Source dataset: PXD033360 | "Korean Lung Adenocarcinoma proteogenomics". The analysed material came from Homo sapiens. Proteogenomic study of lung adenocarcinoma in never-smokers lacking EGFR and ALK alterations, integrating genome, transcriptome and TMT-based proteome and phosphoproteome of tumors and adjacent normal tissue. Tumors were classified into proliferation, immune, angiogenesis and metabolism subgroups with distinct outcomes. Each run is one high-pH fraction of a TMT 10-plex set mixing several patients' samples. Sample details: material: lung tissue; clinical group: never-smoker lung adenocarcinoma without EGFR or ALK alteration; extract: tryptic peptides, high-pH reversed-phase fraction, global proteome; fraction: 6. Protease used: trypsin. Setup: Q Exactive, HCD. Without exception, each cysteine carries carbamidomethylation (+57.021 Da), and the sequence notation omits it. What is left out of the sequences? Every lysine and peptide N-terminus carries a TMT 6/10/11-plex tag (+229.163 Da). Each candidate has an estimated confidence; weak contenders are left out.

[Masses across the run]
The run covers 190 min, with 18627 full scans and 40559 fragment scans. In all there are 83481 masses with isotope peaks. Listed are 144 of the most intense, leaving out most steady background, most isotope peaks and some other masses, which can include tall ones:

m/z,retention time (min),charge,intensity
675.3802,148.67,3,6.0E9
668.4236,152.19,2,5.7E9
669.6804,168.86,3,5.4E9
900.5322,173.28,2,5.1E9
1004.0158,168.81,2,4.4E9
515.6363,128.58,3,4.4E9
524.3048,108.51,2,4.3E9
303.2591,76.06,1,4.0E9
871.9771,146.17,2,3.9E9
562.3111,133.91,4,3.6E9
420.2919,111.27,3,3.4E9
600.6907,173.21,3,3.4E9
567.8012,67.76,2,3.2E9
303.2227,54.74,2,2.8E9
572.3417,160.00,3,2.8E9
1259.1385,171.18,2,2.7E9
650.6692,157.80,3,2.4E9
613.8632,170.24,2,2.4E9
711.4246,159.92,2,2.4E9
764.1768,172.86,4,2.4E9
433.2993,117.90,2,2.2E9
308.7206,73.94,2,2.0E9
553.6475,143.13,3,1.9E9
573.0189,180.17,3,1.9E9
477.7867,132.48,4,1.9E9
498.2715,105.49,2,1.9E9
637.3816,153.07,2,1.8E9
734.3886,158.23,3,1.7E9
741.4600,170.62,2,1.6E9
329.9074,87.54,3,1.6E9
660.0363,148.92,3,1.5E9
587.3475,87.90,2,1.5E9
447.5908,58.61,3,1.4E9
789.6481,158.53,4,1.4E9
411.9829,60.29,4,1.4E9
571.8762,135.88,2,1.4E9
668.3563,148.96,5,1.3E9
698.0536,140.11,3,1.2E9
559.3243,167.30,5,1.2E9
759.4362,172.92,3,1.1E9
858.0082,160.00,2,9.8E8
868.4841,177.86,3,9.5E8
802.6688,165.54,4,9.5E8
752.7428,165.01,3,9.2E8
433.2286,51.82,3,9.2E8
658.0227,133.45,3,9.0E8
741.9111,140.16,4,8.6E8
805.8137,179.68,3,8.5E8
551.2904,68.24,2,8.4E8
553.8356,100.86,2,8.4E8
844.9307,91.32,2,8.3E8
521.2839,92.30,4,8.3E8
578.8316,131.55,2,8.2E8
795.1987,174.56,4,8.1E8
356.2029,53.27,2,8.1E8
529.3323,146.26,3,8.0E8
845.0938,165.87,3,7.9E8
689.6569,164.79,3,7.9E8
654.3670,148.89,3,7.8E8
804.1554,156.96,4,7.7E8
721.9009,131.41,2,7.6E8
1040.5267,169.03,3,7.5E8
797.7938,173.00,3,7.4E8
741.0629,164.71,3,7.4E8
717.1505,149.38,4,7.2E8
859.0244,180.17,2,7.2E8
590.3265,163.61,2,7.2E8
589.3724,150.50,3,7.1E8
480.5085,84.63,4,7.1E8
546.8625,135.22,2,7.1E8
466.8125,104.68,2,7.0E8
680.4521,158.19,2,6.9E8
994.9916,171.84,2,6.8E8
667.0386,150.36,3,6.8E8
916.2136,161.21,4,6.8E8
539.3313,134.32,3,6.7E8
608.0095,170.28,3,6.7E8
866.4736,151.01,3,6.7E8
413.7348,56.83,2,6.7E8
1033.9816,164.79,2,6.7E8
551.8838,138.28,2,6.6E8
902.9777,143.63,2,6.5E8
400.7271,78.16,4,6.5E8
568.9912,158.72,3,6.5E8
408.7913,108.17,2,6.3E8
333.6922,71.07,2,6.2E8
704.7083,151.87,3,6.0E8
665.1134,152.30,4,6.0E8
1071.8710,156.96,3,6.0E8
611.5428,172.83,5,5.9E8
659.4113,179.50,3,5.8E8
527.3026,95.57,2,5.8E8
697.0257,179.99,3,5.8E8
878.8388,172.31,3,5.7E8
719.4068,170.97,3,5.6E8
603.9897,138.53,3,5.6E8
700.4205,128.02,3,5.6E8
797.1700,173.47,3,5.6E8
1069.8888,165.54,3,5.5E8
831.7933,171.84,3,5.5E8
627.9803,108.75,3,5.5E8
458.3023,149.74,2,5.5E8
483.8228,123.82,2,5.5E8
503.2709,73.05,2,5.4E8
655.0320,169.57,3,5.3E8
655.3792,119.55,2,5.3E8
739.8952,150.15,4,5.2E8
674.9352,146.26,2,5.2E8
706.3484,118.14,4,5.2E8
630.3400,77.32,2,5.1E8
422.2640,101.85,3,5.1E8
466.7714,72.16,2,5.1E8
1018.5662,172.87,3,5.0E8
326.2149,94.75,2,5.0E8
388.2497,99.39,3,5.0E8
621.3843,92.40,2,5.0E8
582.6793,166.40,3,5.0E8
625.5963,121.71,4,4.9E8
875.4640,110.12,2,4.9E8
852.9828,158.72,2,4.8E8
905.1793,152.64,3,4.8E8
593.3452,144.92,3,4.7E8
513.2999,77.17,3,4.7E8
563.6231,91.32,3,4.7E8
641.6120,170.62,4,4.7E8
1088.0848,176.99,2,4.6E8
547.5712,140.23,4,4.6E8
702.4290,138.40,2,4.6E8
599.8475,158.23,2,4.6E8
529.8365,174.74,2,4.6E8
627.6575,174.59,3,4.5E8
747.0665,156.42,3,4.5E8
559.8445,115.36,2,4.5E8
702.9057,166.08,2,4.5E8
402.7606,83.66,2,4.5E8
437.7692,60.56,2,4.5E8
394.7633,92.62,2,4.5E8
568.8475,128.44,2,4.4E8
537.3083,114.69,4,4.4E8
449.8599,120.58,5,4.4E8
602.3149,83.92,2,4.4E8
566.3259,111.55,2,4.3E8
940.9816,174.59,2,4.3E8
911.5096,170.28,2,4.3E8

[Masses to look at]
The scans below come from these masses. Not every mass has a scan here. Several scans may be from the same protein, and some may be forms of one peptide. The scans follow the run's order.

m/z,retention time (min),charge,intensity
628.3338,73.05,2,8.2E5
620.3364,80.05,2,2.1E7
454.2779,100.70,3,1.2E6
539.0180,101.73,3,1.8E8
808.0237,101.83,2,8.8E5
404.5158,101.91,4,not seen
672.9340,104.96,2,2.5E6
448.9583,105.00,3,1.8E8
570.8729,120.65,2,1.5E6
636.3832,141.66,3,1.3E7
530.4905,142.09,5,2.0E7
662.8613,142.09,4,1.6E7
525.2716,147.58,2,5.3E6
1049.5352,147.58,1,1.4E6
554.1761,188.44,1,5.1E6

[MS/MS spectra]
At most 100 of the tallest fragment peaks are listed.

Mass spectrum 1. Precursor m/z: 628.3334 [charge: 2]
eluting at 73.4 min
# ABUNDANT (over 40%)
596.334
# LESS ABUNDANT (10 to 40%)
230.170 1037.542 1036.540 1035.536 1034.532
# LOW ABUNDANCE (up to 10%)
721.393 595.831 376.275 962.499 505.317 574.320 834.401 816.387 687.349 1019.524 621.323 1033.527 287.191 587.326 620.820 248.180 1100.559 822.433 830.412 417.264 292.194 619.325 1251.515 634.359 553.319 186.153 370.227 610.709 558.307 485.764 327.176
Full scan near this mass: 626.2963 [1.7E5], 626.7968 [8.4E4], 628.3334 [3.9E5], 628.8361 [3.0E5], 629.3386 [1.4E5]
First choice: GM(ox)TSEEK
ID confidence: 90%
From: Periostin (POSTN, Q15063)
Marked peaks: y1 +K (376.275); y2 +E (505.317); y3 +E (634.359); y4 +S (721.393); y5 +T (822.433); b1 +G (287.191); b2-CH4SO (370.227); b4-CH4SO (558.307); b5-CH4SO (687.349); b6-CH4SO (816.387); precursor-CH4SO²⁺ (596.334); precursor-H2O²⁺ (619.325); whole tag (230.170)

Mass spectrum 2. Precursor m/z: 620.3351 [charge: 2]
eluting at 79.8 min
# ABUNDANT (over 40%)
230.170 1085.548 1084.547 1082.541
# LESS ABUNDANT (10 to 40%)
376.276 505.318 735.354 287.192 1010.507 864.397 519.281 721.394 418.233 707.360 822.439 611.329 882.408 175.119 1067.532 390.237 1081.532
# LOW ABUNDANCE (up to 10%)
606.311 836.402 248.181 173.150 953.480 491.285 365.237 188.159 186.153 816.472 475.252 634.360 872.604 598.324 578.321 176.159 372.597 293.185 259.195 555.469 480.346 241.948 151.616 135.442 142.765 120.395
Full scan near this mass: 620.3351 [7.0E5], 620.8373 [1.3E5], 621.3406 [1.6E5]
Relative to scan 1, the neutral mass is about 16.00 Da lighter. The peaks in common include scan 1's b1, y1, y2, y3, y4 and y5.
First choice: GMTSEEK
ID confidence: 99%
From: Periostin (POSTN, Q15063)
Marked peaks: y1 +K (376.276); y2 +E (505.318); y3 +E (634.360); y4 +S (721.394); y5 +T (822.439); y6 +M (953.480); b1 +G (287.192); b2 +M (418.233); b3 +T (519.281); b4 +S (606.311); b5 +E (735.354); b6 +E (864.397); a1 (259.195); a2 (390.237); a3 (491.285); a5 (707.360); a6 (836.402); precursor-H2O²⁺ (611.329); whole tag (230.170)

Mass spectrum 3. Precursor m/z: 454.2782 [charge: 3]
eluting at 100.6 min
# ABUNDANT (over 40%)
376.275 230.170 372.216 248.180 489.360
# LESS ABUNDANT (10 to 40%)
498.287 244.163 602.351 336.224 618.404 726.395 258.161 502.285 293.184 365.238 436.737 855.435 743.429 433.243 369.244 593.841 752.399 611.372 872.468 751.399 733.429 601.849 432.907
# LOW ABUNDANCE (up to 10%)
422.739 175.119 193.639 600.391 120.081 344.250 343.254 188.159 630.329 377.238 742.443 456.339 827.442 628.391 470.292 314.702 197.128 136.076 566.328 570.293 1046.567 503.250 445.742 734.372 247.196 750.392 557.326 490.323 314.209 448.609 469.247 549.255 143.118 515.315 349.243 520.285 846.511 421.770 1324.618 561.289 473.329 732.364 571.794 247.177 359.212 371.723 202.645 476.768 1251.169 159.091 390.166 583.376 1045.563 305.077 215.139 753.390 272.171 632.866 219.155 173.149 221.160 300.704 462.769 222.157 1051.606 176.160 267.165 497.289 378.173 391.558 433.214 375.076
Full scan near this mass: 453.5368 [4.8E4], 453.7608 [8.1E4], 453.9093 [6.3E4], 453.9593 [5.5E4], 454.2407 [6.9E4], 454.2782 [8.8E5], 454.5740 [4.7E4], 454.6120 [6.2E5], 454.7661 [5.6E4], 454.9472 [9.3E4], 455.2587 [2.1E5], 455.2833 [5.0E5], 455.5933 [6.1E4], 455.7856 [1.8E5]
First choice: RELDELK
ID confidence: 85%
Marked peaks: y1 +K (376.275); y2 +L (489.360); y3 +E (618.404); y4 +D (733.429); y5 +L (846.511); b1²⁺ +R (193.639); b2 +E (515.315); b2²⁺ (258.161); b3²⁺ +L (314.702); b4 +D (743.429); b4²⁺ (372.216); b5 +E (872.468); b5²⁺ (436.737); y3-H2O (600.391); b2-NH3 (498.287); b3-NH3 (611.372); b4-NH3 (726.395); b5-NH3 (855.435); whole tag (230.170)

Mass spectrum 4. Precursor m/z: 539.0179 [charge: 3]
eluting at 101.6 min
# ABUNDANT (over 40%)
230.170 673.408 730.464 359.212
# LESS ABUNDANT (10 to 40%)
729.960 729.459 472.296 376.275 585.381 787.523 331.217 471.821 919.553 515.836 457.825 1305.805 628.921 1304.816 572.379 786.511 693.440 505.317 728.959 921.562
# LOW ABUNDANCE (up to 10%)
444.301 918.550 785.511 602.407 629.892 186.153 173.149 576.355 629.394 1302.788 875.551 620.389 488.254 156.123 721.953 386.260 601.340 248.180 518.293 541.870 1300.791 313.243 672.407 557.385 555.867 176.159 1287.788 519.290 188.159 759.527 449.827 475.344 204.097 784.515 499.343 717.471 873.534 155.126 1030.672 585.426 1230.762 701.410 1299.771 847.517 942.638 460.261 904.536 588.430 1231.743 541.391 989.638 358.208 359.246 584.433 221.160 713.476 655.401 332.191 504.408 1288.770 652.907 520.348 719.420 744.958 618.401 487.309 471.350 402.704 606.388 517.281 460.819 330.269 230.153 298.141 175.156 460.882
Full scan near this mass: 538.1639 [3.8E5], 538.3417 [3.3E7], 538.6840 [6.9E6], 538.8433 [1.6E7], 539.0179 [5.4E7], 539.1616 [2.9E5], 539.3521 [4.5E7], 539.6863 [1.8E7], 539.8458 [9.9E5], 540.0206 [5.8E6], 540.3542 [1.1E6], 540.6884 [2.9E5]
First choice: EIIKPAEK
ID confidence: 99%
From: Periostin (POSTN, Q15063)
Marked peaks: y1 +K (376.275); y2 +E (505.317); y3 +A (576.355); y4 +P (673.408); y5 +K (1030.672); y5²⁺ (515.836); y6²⁺ +I (572.379); y7²⁺ +I (628.921); b1 +E (359.212); b2 +I (472.296); b3 +I (585.381); b4 +K (942.638); b4²⁺ (471.821); b5²⁺ +P (520.348); b6²⁺ +A (555.867); b7²⁺ +E (620.389); y1-NH3 (359.246); y2-H2O (487.309); y4-H2O (655.401); a1 (331.217); a2 (444.301); a3 (557.385); internal PAE (298.141); internal IIK (584.433); whole tag (230.170)

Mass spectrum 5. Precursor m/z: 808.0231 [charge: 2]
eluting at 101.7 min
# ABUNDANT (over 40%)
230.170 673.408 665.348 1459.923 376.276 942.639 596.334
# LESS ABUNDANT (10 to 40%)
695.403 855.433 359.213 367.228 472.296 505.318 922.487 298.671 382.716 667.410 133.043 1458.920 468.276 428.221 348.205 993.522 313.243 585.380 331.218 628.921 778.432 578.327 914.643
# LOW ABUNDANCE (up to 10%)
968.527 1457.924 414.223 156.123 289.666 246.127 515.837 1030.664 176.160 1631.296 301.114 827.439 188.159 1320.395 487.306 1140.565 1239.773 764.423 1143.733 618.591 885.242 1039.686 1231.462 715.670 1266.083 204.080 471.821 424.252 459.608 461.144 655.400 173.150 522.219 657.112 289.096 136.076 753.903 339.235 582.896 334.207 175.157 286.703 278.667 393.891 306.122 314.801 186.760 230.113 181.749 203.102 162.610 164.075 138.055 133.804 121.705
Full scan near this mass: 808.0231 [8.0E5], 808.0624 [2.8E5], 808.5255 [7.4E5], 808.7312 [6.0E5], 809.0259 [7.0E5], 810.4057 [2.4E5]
Same neutral mass as scan 4, in a different charge state and at about the same time. Recurring here: that scan's b4, b4²⁺, y1, y2, y4, y5, y5²⁺ and y7²⁺.
First choice: EIIKPAEK
ID confidence: 99%
From: Periostin (POSTN, Q15063)
Marked peaks: y1 +K (376.276); y2 +E (505.318); y4 +PA (673.408); y5 +K (1030.664); y5²⁺ (515.837); y7²⁺ +II (628.921); b1 +E (359.213); b2 +I (472.296); b3 +I (585.380); b4 +K (942.639); b4²⁺ (471.821); b5 +P (1039.686); b7 +AE (1239.773); y2-H2O (487.306); y4-H2O (655.400); a1 (331.218); a4 (914.643); whole tag (230.170)

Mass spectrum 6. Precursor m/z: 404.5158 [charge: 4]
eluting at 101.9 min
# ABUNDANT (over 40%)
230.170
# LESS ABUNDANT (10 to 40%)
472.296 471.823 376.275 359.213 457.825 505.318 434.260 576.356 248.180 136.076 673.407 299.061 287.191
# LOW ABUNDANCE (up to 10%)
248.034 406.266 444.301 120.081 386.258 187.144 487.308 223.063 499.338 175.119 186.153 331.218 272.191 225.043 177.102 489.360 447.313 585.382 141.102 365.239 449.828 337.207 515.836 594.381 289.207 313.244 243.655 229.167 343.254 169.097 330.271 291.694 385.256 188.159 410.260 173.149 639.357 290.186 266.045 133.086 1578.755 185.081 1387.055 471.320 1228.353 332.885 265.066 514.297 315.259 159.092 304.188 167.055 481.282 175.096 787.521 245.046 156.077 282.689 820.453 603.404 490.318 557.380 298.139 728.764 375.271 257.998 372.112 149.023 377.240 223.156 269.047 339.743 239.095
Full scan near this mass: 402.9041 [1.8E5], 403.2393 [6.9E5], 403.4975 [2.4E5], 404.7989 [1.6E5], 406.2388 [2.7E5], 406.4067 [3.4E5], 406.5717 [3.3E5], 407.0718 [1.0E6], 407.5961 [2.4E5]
The same neutral mass as scan 4, in a different charge state and at about the same time. Recurring here: that scan's b2, b3, b4²⁺, y1, y2, y3, y4 and y5²⁺.
First choice: EIIKPAEK
ID confidence: 99%
From: Periostin (POSTN, Q15063)
Marked peaks: y1 +K (376.275); y2 +E (505.318); y3 +A (576.356); y4 +P (673.407); y4²⁺ (337.207); y5²⁺ +K (515.836); b1 +E (359.213); b2 +I (472.296); b3 +I (585.382); b4²⁺ +K (471.823); y2-H2O (487.308); a1 (331.218); a2 (444.301); a3 (557.380); internal PAE (298.139); whole tag (230.170)

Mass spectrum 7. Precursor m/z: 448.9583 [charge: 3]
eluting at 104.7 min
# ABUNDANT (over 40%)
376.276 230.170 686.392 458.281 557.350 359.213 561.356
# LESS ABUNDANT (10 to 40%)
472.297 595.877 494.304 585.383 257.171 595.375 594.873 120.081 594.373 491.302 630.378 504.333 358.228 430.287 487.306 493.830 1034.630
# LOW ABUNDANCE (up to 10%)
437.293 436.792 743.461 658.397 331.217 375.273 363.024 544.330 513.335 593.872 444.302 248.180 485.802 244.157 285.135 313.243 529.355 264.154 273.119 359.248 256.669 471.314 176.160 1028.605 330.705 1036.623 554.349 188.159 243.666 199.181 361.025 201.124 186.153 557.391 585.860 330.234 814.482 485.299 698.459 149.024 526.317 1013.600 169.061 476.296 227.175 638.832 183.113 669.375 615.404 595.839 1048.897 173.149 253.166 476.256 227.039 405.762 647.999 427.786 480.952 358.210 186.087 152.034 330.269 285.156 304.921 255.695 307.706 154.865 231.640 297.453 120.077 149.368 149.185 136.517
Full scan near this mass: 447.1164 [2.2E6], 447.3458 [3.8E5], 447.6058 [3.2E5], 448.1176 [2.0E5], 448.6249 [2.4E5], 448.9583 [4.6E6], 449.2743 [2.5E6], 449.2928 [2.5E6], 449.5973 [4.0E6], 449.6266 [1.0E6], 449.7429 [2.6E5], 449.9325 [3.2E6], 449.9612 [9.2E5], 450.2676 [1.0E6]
First choice: EILIRDK
ID confidence: 95%
From: Periostin (POSTN, Q15063)
Marked peaks: y1 +K (376.276); y2 +D (491.302); y5²⁺ +LIR (437.293); y6²⁺ +I (493.830); b1 +E (359.213); b2 +I (472.297); b3 +L (585.383); b4 +I (698.459); b5²⁺ +R (427.786); b6²⁺ +D (485.299); y1-NH3 (359.248); y3-NH3 (630.378); y4-NH3 (743.461); b6-H2O²⁺ (476.296); a1 (331.217); a2 (444.302); a3 (557.391); whole tag (230.170)

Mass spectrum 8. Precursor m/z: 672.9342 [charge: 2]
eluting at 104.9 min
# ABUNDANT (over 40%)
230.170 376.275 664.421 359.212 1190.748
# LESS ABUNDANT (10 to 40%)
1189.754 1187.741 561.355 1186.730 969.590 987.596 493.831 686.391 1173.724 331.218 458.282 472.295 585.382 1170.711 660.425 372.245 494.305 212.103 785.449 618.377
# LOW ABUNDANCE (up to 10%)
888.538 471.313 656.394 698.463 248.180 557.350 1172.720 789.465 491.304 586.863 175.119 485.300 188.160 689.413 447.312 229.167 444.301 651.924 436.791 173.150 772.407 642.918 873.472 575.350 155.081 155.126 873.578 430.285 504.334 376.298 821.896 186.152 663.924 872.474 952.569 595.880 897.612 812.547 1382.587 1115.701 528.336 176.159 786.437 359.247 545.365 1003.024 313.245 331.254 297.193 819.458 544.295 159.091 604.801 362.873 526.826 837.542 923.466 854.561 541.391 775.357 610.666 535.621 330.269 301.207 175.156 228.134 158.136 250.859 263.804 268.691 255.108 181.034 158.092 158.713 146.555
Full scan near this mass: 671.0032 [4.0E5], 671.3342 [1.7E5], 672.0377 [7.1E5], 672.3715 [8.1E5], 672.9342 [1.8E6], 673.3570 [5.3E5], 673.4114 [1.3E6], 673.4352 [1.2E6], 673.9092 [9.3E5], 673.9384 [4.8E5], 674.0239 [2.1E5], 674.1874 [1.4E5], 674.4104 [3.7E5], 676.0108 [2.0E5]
Same neutral mass as scan 7, at another charge and at about the same time. Recurring here: scan 7's b1, b2, b3, b4, b6²⁺, y1, y2 and y6²⁺.
First choice: EILIRDK
ID confidence: 90%
From: Periostin (POSTN, Q15063)
Marked peaks: y1 +K (376.275); y2 +D (491.304); y5 +LIR (873.578); y6²⁺ +I (493.831); b1 +E (359.212); b2 +I (472.295); b3 +L (585.382); b4 +I (698.463); b5 +R (854.561); b6 +D (969.590); b6²⁺ (485.300); y1-NH3 (359.247); b5-NH3 (837.542); b6-NH3 (952.569); a1 (331.218); a2 (444.301); precursor-H2O²⁺ (663.924); precursor-NH3²⁺ (664.421); whole tag (230.170)
Probably co-isolated: EVVEVGQK (2+, m/z 673.41): b2 (458.282); y2 (504.334); b3 (557.350); y3 (561.355); y4 (660.425); b4 (686.391); y5 (789.465); y6 (888.538); y7 (987.596)

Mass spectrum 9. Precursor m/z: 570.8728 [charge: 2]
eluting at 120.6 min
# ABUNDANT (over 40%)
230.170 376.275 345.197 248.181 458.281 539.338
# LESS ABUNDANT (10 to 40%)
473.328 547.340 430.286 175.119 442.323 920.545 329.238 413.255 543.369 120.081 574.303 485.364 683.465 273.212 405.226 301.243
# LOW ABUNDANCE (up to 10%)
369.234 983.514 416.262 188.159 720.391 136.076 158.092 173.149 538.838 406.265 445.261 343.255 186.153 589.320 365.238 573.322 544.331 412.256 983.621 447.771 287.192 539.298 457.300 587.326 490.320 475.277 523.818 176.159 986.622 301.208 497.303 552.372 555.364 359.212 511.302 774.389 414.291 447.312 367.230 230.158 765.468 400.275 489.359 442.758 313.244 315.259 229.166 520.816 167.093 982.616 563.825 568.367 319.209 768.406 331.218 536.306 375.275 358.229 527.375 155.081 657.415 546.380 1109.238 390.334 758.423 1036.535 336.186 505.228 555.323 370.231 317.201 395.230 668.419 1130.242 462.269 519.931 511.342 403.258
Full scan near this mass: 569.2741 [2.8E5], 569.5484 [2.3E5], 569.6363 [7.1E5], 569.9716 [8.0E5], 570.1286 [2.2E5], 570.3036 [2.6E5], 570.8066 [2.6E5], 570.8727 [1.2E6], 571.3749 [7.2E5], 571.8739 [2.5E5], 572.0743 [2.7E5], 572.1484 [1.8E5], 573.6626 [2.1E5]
First choice: unknown

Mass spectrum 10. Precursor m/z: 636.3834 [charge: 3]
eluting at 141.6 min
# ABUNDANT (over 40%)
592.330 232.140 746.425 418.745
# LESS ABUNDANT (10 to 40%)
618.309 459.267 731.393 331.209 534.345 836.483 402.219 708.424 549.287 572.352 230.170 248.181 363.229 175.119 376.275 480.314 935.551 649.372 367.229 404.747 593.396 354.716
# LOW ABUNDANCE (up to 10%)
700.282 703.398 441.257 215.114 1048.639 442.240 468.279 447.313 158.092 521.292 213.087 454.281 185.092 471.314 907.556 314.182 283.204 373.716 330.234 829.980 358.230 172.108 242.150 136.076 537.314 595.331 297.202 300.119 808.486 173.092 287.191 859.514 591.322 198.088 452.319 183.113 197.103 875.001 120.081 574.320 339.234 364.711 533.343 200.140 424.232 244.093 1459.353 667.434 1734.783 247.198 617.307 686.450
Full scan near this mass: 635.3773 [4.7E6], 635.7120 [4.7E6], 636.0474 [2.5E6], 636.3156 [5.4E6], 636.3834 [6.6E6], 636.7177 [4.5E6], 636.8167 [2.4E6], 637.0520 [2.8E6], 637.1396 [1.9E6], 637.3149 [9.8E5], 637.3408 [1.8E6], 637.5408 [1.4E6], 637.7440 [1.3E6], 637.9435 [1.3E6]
First choice: HLIDQVLIPDSAK
ID confidence: 99%
From: Periostin (POSTN, Q15063)
Marked peaks: y1 +K (376.275); y2 +A (447.313); y3 +S (534.345); y4 +D (649.372); y5 +P (746.425); y5²⁺ (373.716); y6 +I (859.514); b1 +H (367.229); b2 +L (480.314); b3 +I (593.396); b3²⁺ (297.202); b4 +D (708.424); b4²⁺ (354.716); b5 +Q (836.483); b5²⁺ (418.745); b6 +V (935.551); b6²⁺ (468.279); b7 +L (1048.639); y5-H2O²⁺ (364.711); a1 (339.234); a2 (452.319); a5 (808.486); a6 (907.556); internal PDS (300.119); whole tag (230.170)

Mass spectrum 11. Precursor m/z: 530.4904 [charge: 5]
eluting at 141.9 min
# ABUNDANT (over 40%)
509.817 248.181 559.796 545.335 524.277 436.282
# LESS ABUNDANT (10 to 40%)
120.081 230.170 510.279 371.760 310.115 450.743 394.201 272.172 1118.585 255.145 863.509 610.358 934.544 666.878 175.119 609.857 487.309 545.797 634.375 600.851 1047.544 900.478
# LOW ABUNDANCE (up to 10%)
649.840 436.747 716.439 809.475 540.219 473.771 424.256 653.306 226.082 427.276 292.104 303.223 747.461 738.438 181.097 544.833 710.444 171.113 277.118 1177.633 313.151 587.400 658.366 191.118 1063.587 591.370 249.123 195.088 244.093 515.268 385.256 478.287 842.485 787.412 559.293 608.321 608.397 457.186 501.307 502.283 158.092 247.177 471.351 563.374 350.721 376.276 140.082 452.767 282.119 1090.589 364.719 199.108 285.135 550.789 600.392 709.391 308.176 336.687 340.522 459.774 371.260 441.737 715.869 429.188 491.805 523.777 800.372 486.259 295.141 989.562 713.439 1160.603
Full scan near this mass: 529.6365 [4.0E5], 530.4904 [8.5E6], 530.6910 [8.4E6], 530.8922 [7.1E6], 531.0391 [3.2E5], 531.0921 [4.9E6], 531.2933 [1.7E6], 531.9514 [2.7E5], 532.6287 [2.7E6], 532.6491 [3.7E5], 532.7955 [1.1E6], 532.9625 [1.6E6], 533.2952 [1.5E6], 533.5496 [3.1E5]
First choice: DGHFTLFAPTNEAFEKLPR
ID confidence: 99%
From: Periostin (POSTN, Q15063)
Marked peaks: y1 +R (175.119); y2 +P (272.172); y3 +L (385.256); y4²⁺ +K (371.760); y5²⁺ +E (436.282); y6²⁺ +F (509.817); y7²⁺ +A (545.335); y8²⁺ +E (609.857); y9²⁺ +N (666.878); b5²⁺ (394.201); b6 +L (900.478); b6²⁺ (450.743); b7 +F (1047.544); b7²⁺ (524.277); b8 +A (1118.585); b8²⁺ (559.796); b9²⁺ +P (608.321); b11²⁺ +TN (715.869); y1-NH3 (158.092); y2-NH3 (255.145); y5-H2O²⁺ (427.276); y6-NH3²⁺ (501.307); y8-H2O²⁺ (600.851); y9-NH3²⁺ (658.366); b6-H2O²⁺ (441.737); b7-H2O²⁺ (515.268); b8-H2O²⁺ (550.789); b10-H2O²⁺ (649.840); a8 (1090.589); internal PT-CO (171.113); internal PT-H2O (181.097); internal GH (195.088); internal PT (199.108); internal NE-H2O (226.082); internal NE (244.093); internal FT (249.123); internal FE (277.118); internal HF (285.135); internal PTN-H2O (295.141); internal PTN (313.151); internal KL (471.351); internal EK (487.309); internal EKL (600.392); internal FEK (634.375); internal FEKL (747.461); immonium F (120.081); whole tag (230.170); y8²⁺ M+1 (610.358)

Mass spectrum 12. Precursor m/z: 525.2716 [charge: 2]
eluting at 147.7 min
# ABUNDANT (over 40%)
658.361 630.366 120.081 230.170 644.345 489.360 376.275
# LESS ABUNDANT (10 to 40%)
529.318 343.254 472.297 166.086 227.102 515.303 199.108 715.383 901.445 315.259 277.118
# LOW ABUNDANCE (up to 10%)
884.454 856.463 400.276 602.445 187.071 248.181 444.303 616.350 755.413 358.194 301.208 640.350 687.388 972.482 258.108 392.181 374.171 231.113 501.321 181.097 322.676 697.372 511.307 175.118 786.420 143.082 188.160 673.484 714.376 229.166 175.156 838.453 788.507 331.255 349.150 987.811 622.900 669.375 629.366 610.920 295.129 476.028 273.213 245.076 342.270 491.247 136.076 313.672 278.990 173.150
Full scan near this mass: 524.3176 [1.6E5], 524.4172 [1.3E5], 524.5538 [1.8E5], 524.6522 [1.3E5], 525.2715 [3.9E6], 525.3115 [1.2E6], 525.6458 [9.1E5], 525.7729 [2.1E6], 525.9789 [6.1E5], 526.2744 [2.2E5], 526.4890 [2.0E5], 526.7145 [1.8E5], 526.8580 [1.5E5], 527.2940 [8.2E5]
First choice: IEGEPEF
ID confidence: 99%
From: Periostin (POSTN, Q15063)
Marked peaks: y1 +F (166.086); y2 +E (295.129); y3 +P (392.181); b1 +I (343.254); b2 +E (472.297); b3 +G (529.318); b4 +E (658.361); b5 +P (755.413); b6 +E (884.454); y2-H2O (277.118); y3-H2O (374.171); b3-H2O (511.307); b4-H2O (640.350); a1 (315.259); a2 (444.303); a3 (501.321); a4 (630.366); a6 (856.463); internal EG (187.071); internal EP-CO (199.108); internal EP (227.102); immonium F (120.081); whole tag (230.170)

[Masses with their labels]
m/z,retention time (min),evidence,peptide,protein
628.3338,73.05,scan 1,GM(ox)TSEEK,POSTN
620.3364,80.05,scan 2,GMTSEEK,POSTN
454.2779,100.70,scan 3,RELDELK,-
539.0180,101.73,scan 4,EIIKPAEK,POSTN
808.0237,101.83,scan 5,EIIKPAEK,POSTN
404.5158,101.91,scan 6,EIIKPAEK,POSTN
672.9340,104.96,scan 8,EILIRDK,POSTN
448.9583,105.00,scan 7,EILIRDK,POSTN
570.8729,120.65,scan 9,unknown,-
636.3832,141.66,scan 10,HLIDQVLIPDSAK,POSTN
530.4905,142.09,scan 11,DGHFTLFAPTNEAFEKLPR,POSTN
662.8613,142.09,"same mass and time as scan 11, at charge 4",DGHFTLFAPTNEAFEKLPR,POSTN
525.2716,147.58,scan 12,IEGEPEF,POSTN
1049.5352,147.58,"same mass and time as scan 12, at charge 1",IEGEPEF,POSTN
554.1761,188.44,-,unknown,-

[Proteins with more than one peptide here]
- Scans 1, 2, 4, 5, 6, 7, 8, 10, 11 and 12: 6 peptides of Periostin (POSTN, Q15063). These scans cover residues 266-284, 359-371, 490-497, 543-556 and 705-711 of its 836 residues.